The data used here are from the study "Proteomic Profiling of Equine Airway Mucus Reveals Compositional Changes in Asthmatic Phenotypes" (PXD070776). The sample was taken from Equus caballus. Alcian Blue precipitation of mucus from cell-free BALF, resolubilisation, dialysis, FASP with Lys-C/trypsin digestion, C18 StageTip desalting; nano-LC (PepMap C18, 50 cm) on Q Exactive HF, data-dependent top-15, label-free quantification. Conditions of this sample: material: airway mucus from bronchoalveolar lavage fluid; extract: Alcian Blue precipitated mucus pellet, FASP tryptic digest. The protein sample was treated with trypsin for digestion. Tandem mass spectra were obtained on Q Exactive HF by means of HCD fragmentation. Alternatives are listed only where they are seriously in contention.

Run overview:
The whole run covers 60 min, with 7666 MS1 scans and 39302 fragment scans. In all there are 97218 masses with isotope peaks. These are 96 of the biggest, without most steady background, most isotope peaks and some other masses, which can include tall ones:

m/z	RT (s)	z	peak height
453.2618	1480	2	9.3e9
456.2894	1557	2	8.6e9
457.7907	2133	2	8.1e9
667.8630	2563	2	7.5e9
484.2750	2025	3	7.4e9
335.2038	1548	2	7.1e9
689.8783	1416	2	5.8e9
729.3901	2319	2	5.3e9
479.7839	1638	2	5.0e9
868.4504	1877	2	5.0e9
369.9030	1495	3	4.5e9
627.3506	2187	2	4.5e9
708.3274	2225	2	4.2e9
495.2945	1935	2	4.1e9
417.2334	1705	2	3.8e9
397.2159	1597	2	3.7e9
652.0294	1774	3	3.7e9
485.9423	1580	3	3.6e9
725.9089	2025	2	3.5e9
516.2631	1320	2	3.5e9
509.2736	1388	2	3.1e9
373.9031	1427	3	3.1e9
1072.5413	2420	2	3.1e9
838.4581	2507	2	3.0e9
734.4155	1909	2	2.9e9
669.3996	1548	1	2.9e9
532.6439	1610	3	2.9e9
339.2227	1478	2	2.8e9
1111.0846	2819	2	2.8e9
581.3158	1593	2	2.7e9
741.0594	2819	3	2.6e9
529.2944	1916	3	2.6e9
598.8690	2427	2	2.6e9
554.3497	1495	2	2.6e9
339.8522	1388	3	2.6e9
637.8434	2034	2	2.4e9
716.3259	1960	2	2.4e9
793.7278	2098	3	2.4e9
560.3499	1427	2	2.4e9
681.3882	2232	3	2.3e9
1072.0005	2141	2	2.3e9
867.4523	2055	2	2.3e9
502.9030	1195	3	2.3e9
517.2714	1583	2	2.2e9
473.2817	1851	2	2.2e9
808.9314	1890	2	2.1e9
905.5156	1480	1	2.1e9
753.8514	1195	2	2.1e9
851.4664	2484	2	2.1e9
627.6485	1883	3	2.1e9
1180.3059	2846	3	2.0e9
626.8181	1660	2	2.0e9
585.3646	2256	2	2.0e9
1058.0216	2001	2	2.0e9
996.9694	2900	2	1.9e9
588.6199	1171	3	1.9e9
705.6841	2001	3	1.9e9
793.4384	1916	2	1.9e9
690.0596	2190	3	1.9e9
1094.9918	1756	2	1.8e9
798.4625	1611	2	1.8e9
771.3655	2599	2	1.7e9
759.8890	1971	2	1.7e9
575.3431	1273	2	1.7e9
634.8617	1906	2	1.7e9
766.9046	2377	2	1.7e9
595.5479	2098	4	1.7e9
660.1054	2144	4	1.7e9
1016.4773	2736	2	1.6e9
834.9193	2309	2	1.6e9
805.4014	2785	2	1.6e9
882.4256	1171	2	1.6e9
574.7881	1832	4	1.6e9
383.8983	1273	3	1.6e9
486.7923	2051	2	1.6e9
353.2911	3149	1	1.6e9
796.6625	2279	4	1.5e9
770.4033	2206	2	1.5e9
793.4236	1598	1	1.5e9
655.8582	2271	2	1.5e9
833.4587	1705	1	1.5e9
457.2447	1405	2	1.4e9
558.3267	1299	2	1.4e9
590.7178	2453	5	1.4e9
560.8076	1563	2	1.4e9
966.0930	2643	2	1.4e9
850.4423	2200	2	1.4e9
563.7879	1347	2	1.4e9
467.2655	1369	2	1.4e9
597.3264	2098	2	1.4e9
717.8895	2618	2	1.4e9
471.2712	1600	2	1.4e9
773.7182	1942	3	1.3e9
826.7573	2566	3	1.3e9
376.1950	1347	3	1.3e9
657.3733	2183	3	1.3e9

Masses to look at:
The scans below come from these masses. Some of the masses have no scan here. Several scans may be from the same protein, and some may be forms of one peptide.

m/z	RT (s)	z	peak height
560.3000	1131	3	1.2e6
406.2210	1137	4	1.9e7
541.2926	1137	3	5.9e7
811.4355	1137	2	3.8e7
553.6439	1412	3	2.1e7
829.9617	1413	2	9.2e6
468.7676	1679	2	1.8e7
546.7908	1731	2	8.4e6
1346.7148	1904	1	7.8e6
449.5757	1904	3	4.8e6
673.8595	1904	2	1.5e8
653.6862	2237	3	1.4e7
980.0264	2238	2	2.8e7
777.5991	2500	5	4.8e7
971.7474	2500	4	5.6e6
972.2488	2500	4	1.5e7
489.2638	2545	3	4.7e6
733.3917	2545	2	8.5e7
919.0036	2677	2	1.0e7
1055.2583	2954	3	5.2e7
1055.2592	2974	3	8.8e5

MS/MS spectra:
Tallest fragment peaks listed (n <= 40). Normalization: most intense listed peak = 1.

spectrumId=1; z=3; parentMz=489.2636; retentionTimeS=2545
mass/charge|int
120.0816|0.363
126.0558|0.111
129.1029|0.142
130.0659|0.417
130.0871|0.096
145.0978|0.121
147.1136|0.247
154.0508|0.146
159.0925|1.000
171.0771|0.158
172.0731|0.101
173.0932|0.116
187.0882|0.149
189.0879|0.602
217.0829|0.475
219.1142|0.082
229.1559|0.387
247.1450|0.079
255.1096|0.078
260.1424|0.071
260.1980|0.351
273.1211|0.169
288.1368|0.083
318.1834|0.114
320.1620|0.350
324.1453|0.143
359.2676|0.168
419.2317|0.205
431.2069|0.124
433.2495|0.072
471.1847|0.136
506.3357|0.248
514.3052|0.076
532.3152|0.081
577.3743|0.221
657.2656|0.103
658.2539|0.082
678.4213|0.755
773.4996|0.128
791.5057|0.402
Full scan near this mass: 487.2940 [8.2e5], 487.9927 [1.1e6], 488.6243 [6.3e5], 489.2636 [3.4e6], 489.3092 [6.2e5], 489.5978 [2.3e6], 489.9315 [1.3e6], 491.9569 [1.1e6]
Shortlist: {"SEGNTWLTAFVLK": "99%"}
From: Alpha-2-macroglobulin (A2M, F6RI47)
Annotation:
m/z 159.0925: W immonium
m/z 678.4213: y6
m/z 189.0879: a2
m/z 217.0829: b2
m/z 791.5057: y7
m/z 120.0816: F immonium
m/z 260.1980: y2
m/z 320.1620: int(TAF)
m/z 506.3357: y4
m/z 147.1136: y1
m/z 577.3743: y5
m/z 419.2317: int(TAFV)
m/z 273.1211: int(GNT)
m/z 359.2676: y3
m/z 129.1029: y1-H2O
m/z 471.1847: b5-H2O
m/z 773.4996: y7-H2O
m/z 145.0978: int(TA-CO)
m/z 173.0932: int(TA)
m/z 318.1834: int(AFV)
m/z 657.2656: b6-H2O
m/z 172.0731: int(GN)
m/z 130.0871: y1-NH3
m/z 288.1368: int(TW)
m/z 219.1142: int(AF)
m/z 658.2539: b6-NH3
m/z 247.1450: int(FV)
m/z 255.1096: int(GNT-H2O)
m/z 433.2495: int(LTAF)
m/z 260.1424: int(TW-CO)

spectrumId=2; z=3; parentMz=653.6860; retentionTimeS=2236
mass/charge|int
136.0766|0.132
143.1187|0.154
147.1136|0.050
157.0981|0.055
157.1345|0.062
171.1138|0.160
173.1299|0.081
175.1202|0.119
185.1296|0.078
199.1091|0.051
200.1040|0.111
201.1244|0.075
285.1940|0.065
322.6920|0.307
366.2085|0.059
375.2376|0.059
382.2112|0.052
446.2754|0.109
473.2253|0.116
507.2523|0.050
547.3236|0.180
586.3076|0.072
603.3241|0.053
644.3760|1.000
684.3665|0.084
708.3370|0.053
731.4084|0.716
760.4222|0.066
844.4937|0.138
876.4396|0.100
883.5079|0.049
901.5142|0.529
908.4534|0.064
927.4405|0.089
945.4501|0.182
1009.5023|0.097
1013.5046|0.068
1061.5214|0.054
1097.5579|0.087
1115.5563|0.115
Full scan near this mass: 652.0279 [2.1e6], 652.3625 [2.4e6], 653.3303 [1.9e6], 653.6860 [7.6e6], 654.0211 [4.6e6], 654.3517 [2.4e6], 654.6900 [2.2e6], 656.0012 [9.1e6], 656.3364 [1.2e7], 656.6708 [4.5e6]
Shortlist: {"AGALC[Carbamidomethyl]LSSGAGLGLSPTASLR": "99%"}
From: Alpha-2-macroglobulin (A2M, F6RI47)
Annotation:
m/z 644.3760: y6
m/z 731.4084: y7
m/z 901.5142: y9
m/z 322.6920: y6 2+
m/z 945.4501: b11
m/z 547.3236: y5
m/z 171.1138: int(GL)
m/z 143.1187: int(GL-CO)
m/z 844.4937: y8
m/z 175.1202: y1
m/z 473.2253: b5
m/z 1115.5563: b13
m/z 200.1040: b3
m/z 446.2754: y4
m/z 927.4405: b11-H2O
m/z 1097.5579: b13-H2O
m/z 173.1299: int(LS-CO)
m/z 185.1296: int(AL)
m/z 201.1244: int(LS)
m/z 586.3076: b6
m/z 157.1345: int(AL-CO)
m/z 366.2085: y7 2+
m/z 375.2376: y3
m/z 199.1091: int(PT)
m/z 883.5079: y9-H2O

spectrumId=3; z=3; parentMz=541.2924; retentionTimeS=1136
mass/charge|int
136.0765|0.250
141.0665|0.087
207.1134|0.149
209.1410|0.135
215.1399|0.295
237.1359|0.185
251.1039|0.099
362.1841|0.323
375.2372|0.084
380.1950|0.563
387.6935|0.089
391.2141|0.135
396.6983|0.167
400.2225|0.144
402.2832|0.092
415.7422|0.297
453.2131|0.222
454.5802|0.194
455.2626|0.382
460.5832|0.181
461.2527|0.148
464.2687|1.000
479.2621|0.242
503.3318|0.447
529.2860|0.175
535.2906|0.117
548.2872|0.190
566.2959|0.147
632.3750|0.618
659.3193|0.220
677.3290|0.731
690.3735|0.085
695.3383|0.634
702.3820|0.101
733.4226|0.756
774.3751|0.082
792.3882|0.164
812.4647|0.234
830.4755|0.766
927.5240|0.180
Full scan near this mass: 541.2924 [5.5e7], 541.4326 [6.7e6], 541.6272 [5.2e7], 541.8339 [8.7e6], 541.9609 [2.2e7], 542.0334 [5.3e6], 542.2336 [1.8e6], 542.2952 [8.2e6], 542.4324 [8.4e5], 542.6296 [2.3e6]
Shortlist: {"EIHVSEPPTETVRK": "99%"}
From: Alpha-2-macroglobulin (A2M, F6RI47)
Annotation:
m/z 464.2687: y8 2+
m/z 830.4755: y7
m/z 733.4226: y6
m/z 677.3290: b6-H2O
m/z 695.3383: b6
m/z 632.3750: y5
m/z 380.1950: b3
m/z 503.3318: y4
m/z 455.2626: y8-H2O 2+
m/z 362.1841: b3-H2O
m/z 415.7422: y7 2+
m/z 215.1399: a2
m/z 479.2621: b4
m/z 812.4647: y7-H2O
m/z 453.2131: int(HVSE)
m/z 548.2872: b5-H2O
m/z 237.1359: int(HV)
m/z 460.5832: y12 3+
m/z 927.5240: y8
m/z 396.6983: b7 2+
m/z 792.3882: b7
m/z 461.2527: b4-H2O
m/z 566.2959: b5
m/z 209.1410: int(HV-CO)
m/z 535.2906: p-H2O 3+
m/z 402.2832: y3
m/z 387.6935: b7-H2O 2+
m/z 690.3735: y12 2+
m/z 774.3751: b7-H2O

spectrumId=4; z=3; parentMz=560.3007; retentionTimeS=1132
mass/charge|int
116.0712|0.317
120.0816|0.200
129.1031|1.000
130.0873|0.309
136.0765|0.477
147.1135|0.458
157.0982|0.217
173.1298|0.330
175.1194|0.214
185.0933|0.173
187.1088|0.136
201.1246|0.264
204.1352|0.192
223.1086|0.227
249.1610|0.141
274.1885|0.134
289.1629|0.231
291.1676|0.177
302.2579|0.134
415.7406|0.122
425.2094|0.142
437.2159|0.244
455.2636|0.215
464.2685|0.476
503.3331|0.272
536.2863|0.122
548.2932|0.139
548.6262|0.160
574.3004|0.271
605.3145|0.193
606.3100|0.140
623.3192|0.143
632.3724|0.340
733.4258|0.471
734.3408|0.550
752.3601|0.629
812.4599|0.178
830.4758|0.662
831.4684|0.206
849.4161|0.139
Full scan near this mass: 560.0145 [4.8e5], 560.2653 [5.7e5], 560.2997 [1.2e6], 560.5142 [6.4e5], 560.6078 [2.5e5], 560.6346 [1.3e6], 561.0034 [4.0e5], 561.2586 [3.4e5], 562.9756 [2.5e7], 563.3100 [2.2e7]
Relative to scan 3, the neutral mass is about 57.02 Da heavier. The peaks in common include scan 3's y4, y5, y6, y7, y7 2+ and y8 2+. Shifted by that mass: scan 3's b3 to 437.2159, b4 to 536.2863, b5 to 623.3192, b6 to 752.3601, b7 to 849.4161.
Shortlist: {"EIH[Carbamidomethyl]VSEPPTETVRK": "65%", "E[Carbamidomethyl]IHVSEPPTETVRK": "5%", "something unlisted": "30%"}
Too few site-determining ions to place the modification firmly.
From: Alpha-2-macroglobulin (A2M, F6RI47), if the peptide is right
Annotation (first sequence):
m/z 129.1031: y1-H2O
m/z 830.4758: y7
m/z 752.3601: b6
m/z 734.3408: b6-H2O
m/z 464.2685: y8 2+
m/z 733.4258: y6
m/z 147.1135: y1
m/z 632.3724: y5
m/z 173.1298: int(TV-CO)
m/z 130.0873: y1-NH3
m/z 503.3331: y4
m/z 201.1246: int(TV)
m/z 437.2159: b3
m/z 455.2636: y8-H2O 2+
m/z 605.3145: b5-H2O
m/z 812.4599: y7-H2O
m/z 623.3192: b5
m/z 425.2094: b7 2+
m/z 849.4161: b7
m/z 187.1088: int(VS)
m/z 536.2863: b4
m/z 415.7406: y7 2+

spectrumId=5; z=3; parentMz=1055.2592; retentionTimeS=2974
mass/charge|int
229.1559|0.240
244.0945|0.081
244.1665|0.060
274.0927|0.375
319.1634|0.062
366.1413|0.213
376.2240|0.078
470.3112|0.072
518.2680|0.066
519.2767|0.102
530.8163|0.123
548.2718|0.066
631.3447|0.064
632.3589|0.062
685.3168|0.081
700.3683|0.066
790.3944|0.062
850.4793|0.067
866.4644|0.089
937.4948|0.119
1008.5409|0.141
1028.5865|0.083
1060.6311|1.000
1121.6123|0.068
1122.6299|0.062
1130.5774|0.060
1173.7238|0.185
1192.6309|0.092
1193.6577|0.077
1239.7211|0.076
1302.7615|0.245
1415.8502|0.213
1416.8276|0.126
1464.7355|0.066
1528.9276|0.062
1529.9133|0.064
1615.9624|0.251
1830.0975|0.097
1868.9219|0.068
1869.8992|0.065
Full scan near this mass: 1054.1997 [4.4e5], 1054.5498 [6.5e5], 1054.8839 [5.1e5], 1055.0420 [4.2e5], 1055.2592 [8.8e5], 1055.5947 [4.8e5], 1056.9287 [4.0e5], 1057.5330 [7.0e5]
Shortlist: {"GGVQDEVTLSAYITISLLEIPLAATHPVVR via the M+1 peak": "90%"}
From: Alpha-2-macroglobulin (A2M, F6RI47)
Annotation:
m/z 1060.6311: y10
m/z 1615.9624: y15
m/z 1302.7615: y12
m/z 1415.8502: y13
m/z 1173.7238: y11
m/z 530.8163: y10 2+
m/z 1830.0975: y17
m/z 244.0945: int(QD)
m/z 685.3168: b7
m/z 1239.7211: y23 2+
m/z 470.3112: y4
m/z 1528.9276: y14

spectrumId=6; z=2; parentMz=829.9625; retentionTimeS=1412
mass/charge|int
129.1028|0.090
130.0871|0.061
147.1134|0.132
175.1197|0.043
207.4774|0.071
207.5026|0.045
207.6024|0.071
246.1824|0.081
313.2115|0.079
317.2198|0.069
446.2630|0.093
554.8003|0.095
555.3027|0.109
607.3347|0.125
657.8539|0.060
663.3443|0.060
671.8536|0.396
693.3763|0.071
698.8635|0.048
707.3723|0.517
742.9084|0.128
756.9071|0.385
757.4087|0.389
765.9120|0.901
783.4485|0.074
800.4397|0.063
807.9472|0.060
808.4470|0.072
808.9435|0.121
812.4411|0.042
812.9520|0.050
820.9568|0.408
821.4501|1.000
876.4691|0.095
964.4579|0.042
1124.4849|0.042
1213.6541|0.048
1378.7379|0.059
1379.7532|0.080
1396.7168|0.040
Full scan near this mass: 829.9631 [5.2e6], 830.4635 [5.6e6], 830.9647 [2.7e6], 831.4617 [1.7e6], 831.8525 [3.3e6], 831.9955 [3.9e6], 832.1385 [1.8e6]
Shortlist: {"RREVLESLTEEAVK": "90%"}
From: Alpha-2-macroglobulin (A2M, F6RI47)
Annotation:
m/z 821.4501: p-NH3 2+
m/z 707.3723: b12 2+
m/z 820.9568: p-H2O 2+
m/z 671.8536: b11 2+
m/z 757.4087: b13 2+ isotope
m/z 756.9071: b13 2+
m/z 147.1134: y1
m/z 742.9084: y13-H2O 2+
m/z 607.3347: b10 2+
m/z 876.4691: y8
m/z 446.2630: y4
m/z 129.1028: y1-H2O
m/z 246.1824: y2
m/z 313.2115: b2
m/z 783.4485: b6
m/z 317.2198: y3
m/z 130.0871: y1-NH3
m/z 663.3443: b11-NH3 2+
m/z 1213.6541: b10
m/z 698.8635: b12-NH3 2+
m/z 1396.7168: b12-NH3

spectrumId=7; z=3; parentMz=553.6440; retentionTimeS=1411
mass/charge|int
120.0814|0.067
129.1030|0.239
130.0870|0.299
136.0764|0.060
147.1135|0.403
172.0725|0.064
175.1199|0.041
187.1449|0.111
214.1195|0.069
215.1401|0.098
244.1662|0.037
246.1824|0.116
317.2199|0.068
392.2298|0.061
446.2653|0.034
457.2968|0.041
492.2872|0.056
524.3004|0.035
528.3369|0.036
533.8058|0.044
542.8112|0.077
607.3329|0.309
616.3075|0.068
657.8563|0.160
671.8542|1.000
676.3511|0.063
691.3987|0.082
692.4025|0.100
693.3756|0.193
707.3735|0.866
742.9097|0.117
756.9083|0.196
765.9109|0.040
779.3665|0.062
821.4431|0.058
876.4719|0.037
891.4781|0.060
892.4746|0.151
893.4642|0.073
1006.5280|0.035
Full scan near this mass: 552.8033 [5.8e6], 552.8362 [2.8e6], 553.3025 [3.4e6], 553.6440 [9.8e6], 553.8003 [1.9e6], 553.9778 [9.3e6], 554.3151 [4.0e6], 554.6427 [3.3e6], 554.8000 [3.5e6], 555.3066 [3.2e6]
The same neutral mass as scan 6, at another charge and at about the same time. Shared peaks include that scan's b11 2+, b12 2+, b13 2+, y1, y2, y3, y4 and y8.
Shortlist: {"RREVLESLTEEAVK": "99%"}
From: Alpha-2-macroglobulin (A2M, F6RI47)
Annotation:
m/z 671.8542: b11 2+
m/z 707.3735: b12 2+
m/z 147.1135: y1
m/z 607.3329: b10 2+
m/z 130.0870: y1-NH3
m/z 129.1030: y1-H2O
m/z 756.9083: b13 2+
m/z 742.9097: y13-H2O 2+
m/z 246.1824: y2
m/z 187.1449: int(LT-CO)
m/z 215.1401: int(LT)
m/z 542.8112: b9 2+
m/z 317.2199: y3
m/z 676.3511: y6
m/z 392.2298: b6 2+
m/z 492.2872: b8 2+
m/z 533.8058: b9-H2O 2+
m/z 876.4719: y8
m/z 524.3004: b4-NH3
m/z 446.2653: y4

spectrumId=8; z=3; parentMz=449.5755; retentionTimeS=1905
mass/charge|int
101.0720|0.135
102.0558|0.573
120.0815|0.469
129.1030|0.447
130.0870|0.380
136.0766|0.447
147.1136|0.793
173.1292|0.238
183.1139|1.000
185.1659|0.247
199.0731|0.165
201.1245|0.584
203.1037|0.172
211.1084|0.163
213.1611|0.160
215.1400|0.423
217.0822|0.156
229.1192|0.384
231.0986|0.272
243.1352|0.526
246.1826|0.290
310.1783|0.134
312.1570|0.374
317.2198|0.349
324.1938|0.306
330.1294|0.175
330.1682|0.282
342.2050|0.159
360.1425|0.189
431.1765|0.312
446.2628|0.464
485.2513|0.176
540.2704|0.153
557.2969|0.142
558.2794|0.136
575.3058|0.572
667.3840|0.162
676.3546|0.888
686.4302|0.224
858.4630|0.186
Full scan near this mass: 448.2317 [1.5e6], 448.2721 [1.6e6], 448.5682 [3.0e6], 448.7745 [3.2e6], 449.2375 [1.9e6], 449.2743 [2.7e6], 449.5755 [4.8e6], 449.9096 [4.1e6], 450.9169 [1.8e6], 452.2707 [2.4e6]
Compared with scan 7, the neutral mass is about 312.21 Da lighter. Recurring here: that scan's y1, y2, y3, y4 and y6.
Shortlist: {"EVLESLTEEAVK": "99%"}
From: Alpha-2-macroglobulin (A2M, F6RI47)
Annotation:
m/z 676.3546: y6
m/z 147.1136: y1
m/z 201.1245: a2
m/z 102.0558: a1
m/z 575.3058: y5
m/z 243.1352: int(LE)
m/z 446.2628: y4
m/z 129.1030: y1-H2O
m/z 215.1400: int(LT)
m/z 229.1192: b2
m/z 130.0870: y1-NH3
m/z 317.2198: y3
m/z 431.1765: int(TEEA)
m/z 324.1938: b3-H2O
m/z 246.1826: y2
m/z 330.1682: y6-NH3 2+
m/z 231.0986: int(TE)
m/z 185.1659: int(VL-CO)
m/z 360.1425: int(TEE)
m/z 858.4630: y8-H2O
m/z 330.1294: int(EEA)
m/z 203.1037: int(TE-CO)
m/z 199.0731: int(ES-H2O)
m/z 211.1084: b2-H2O
m/z 213.1611: int(VL)
m/z 342.2050: b3
m/z 217.0822: int(ES)
m/z 540.2704: b5-H2O
m/z 557.2969: y5-H2O
m/z 558.2794: b5

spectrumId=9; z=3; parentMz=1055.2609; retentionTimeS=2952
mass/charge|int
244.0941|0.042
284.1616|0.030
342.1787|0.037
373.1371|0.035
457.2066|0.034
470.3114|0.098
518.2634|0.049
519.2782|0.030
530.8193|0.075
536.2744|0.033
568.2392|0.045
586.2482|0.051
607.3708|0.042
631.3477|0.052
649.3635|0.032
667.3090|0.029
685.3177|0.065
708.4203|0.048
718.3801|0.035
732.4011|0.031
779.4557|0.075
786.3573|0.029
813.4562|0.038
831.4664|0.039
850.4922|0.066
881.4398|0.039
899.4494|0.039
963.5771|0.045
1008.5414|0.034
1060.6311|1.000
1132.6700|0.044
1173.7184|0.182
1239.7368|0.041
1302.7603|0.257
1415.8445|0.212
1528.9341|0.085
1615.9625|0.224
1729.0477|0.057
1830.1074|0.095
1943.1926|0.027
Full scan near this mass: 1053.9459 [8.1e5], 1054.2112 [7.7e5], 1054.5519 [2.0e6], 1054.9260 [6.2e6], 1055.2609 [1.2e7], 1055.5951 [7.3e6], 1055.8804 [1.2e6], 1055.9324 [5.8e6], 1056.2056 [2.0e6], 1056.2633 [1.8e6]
Shortlist: {"GGVQDEVTLSAYITISLLEIPLAATHPVVR via the M+1 peak": "99%"}
From: Alpha-2-macroglobulin (A2M, F6RI47)
Annotation:
m/z 1060.6311: y10
m/z 1302.7603: y12
m/z 1615.9625: y15
m/z 1415.8445: y13
m/z 1173.7184: y11
m/z 470.3114: y4
m/z 1830.1074: y17
m/z 1528.9341: y14
m/z 779.4557: y7
m/z 530.8193: y10 2+
m/z 850.4922: y8
m/z 685.3177: b7
m/z 1729.0477: y16
m/z 586.2482: b6
m/z 708.4203: y6
m/z 568.2392: b6-H2O
m/z 963.5771: y9
m/z 1132.6700: y21 2+
m/z 244.0941: int(QD)
m/z 607.3708: y5
m/z 1239.7368: y23 2+
m/z 899.4494: b9
m/z 881.4398: b9-H2O
m/z 342.1787: b4
m/z 373.1371: int(QDE)
m/z 457.2066: b5
m/z 667.3090: b7-H2O
m/z 1943.1926: y18

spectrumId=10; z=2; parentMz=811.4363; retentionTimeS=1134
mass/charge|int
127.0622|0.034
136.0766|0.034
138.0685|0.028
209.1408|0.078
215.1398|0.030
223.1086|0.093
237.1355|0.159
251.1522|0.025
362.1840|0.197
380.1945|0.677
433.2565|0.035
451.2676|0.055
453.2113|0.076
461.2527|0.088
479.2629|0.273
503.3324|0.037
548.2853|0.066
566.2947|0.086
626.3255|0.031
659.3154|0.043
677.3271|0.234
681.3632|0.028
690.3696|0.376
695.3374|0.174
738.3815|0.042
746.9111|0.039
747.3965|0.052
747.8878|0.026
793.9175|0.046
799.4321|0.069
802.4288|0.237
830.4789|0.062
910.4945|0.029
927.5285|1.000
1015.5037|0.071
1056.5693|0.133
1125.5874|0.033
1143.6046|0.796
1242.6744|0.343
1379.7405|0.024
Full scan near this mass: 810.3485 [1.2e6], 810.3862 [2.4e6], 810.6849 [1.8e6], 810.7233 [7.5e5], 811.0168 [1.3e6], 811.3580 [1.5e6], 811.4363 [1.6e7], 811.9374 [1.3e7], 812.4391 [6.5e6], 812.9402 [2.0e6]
The same neutral mass as scan 3, at another charge and at about the same time. The peaks in common include that scan's b3, b4, b5, b6, y4, y7, y8 and y12 2+.
Shortlist: {"EIHVSEPPTETVRK": "99%"}
From: Alpha-2-macroglobulin (A2M, F6RI47)
Annotation:
m/z 927.5285: y8
m/z 1143.6046: y10
m/z 380.1945: b3
m/z 690.3696: y12 2+
m/z 1242.6744: y11
m/z 479.2629: b4
m/z 802.4288: p-H2O 2+
m/z 677.3271: b6-H2O
m/z 362.1840: b3-H2O
m/z 695.3374: b6
m/z 237.1355: int(HV)
m/z 1056.5693: y9
m/z 461.2527: b4-H2O
m/z 566.2947: b5
m/z 209.1408: int(HV-CO)
m/z 453.2113: int(HVSE)
m/z 548.2853: b5-H2O
m/z 830.4789: y7
m/z 451.2676: a4
m/z 738.3815: b13 2+
m/z 746.9111: y13 2+
m/z 503.3324: y4
m/z 1125.5874: y10-H2O
m/z 215.1398: a2
m/z 910.4945: y8-NH3
m/z 681.3632: y12-H2O 2+
m/z 251.1522: int(IH)
m/z 1379.7405: y12

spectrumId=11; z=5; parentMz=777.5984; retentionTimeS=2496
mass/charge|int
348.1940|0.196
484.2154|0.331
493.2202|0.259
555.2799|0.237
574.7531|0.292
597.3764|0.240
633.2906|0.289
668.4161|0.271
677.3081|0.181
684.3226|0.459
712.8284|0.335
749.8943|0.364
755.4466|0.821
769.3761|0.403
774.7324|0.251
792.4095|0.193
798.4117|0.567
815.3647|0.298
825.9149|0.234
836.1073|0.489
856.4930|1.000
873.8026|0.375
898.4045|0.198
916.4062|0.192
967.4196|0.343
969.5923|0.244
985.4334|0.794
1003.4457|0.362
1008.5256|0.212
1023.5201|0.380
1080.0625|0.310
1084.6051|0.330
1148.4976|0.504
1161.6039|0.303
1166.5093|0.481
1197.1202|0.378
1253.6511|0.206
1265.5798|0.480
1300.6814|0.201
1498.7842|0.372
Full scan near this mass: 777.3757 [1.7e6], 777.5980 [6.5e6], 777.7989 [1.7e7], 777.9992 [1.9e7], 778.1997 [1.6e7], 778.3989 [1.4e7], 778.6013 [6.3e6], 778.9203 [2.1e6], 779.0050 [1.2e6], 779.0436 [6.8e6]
Shortlist: {"APSAEVEMTSYVLLAYLTAHHTPTSEDLTSATHIVK": "98%"}
From: Alpha-2-macroglobulin (A2M, F6RI47)
Annotation:
m/z 856.4930: y8
m/z 755.4466: y7
m/z 985.4334: b10-H2O
m/z 798.4117: y22 3+
m/z 1148.4976: b11-H2O
m/z 836.1073: y23 3+
m/z 1166.5093: b11
m/z 1265.5798: b12
m/z 684.3226: b7
m/z 1023.5201: y19 2+
m/z 1197.1202: y22 2+
m/z 873.8026: y24 3+
m/z 1498.7842: y14
m/z 749.8943: y14 2+
m/z 1003.4457: b10
m/z 1084.6051: y10
m/z 1080.0625: y20 2+
m/z 1161.6039: y21 2+
m/z 815.3647: b8
m/z 668.4161: y6
m/z 774.7324: y21 3+
m/z 597.3764: y5
m/z 555.2799: b6
m/z 1253.6511: y23 2+
m/z 1300.6814: y12
m/z 898.4045: b9-H2O
m/z 348.1940: int(LAY)
m/z 916.4062: b9

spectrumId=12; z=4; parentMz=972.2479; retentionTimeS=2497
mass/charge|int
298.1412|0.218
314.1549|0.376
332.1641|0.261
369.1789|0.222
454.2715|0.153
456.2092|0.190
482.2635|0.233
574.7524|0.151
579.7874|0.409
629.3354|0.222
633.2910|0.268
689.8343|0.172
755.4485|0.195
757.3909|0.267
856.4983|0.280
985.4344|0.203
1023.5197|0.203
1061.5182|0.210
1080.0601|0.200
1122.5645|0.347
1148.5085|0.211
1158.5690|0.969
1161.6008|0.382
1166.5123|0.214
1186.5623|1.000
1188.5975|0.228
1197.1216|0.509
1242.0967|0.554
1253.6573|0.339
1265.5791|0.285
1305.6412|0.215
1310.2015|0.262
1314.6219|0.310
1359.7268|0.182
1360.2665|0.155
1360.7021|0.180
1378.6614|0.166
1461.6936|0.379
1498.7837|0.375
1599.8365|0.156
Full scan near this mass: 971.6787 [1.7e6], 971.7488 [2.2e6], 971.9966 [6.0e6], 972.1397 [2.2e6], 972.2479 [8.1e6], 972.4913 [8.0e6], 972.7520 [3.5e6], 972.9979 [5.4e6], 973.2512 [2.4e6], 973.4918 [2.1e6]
Shortlist: {"APSAEVEMTSYVLLAYLTAHHTPTSEDLTSATHIVK via the M+2 peak": "90%"}
From: Alpha-2-macroglobulin (A2M, F6RI47)
Annotation:
m/z 1197.1216: y22 2+
m/z 1161.6008: y21 2+
m/z 1498.7837: y14
m/z 1253.6573: y23 2+
m/z 1265.5791: b12
m/z 856.4983: y8
m/z 1310.2015: y24 2+
m/z 1188.5975: y22-NH3 2+
m/z 1166.5123: b11
m/z 1148.5085: b11-H2O
m/z 985.4344: b10-H2O
m/z 1023.5197: y19 2+
m/z 1080.0601: y20 2+
m/z 755.4485: y7
m/z 456.2092: b5
m/z 1359.7268: y25 2+
m/z 1378.6614: b13
m/z 1599.8365: y15

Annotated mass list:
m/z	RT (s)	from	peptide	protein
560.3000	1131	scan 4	EIH[Carbamidomethyl]VSEPPTETVRK (uncertain)	A2M, if the peptide is right
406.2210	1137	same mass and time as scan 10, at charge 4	EIHVSEPPTETVRK	A2M
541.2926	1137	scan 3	EIHVSEPPTETVRK	A2M
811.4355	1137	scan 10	EIHVSEPPTETVRK	A2M
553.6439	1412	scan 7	RREVLESLTEEAVK	A2M
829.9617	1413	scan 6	RREVLESLTEEAVK	A2M
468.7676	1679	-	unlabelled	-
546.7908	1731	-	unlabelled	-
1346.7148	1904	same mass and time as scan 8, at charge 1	EVLESLTEEAVK	A2M
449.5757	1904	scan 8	EVLESLTEEAVK	A2M
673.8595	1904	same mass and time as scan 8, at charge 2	EVLESLTEEAVK	A2M
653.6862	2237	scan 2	AGALC[Carbamidomethyl]LSSGAGLGLSPTASLR	A2M
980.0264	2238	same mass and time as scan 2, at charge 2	AGALC[Carbamidomethyl]LSSGAGLGLSPTASLR	A2M
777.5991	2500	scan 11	APSAEVEMTSYVLLAYLTAHHTPTSEDLTSATHIVK	A2M
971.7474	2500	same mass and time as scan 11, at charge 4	APSAEVEMTSYVLLAYLTAHHTPTSEDLTSATHIVK	A2M
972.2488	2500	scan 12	APSAEVEMTSYVLLAYLTAHHTPTSEDLTSATHIVK via the M+2 peak	A2M
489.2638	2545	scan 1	SEGNTWLTAFVLK	A2M
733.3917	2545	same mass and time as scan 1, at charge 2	SEGNTWLTAFVLK	A2M
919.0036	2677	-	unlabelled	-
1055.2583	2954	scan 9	GGVQDEVTLSAYITISLLEIPLAATHPVVR via the M+1 peak	A2M
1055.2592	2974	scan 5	GGVQDEVTLSAYITISLLEIPLAATHPVVR via the M+1 peak	A2M

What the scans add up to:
- Scans 1, 2, 3, 5, 6, 7, 8, 9, 10, 11 and 12: 7 peptides of Alpha-2-macroglobulin (A2M, F6RI47). These scans cover residues 723-736, 770-790, 1038-1050, 1096-1125, 1166-1179 and 1204-1239 of its 1476 residues. Scan 4 may belong here too.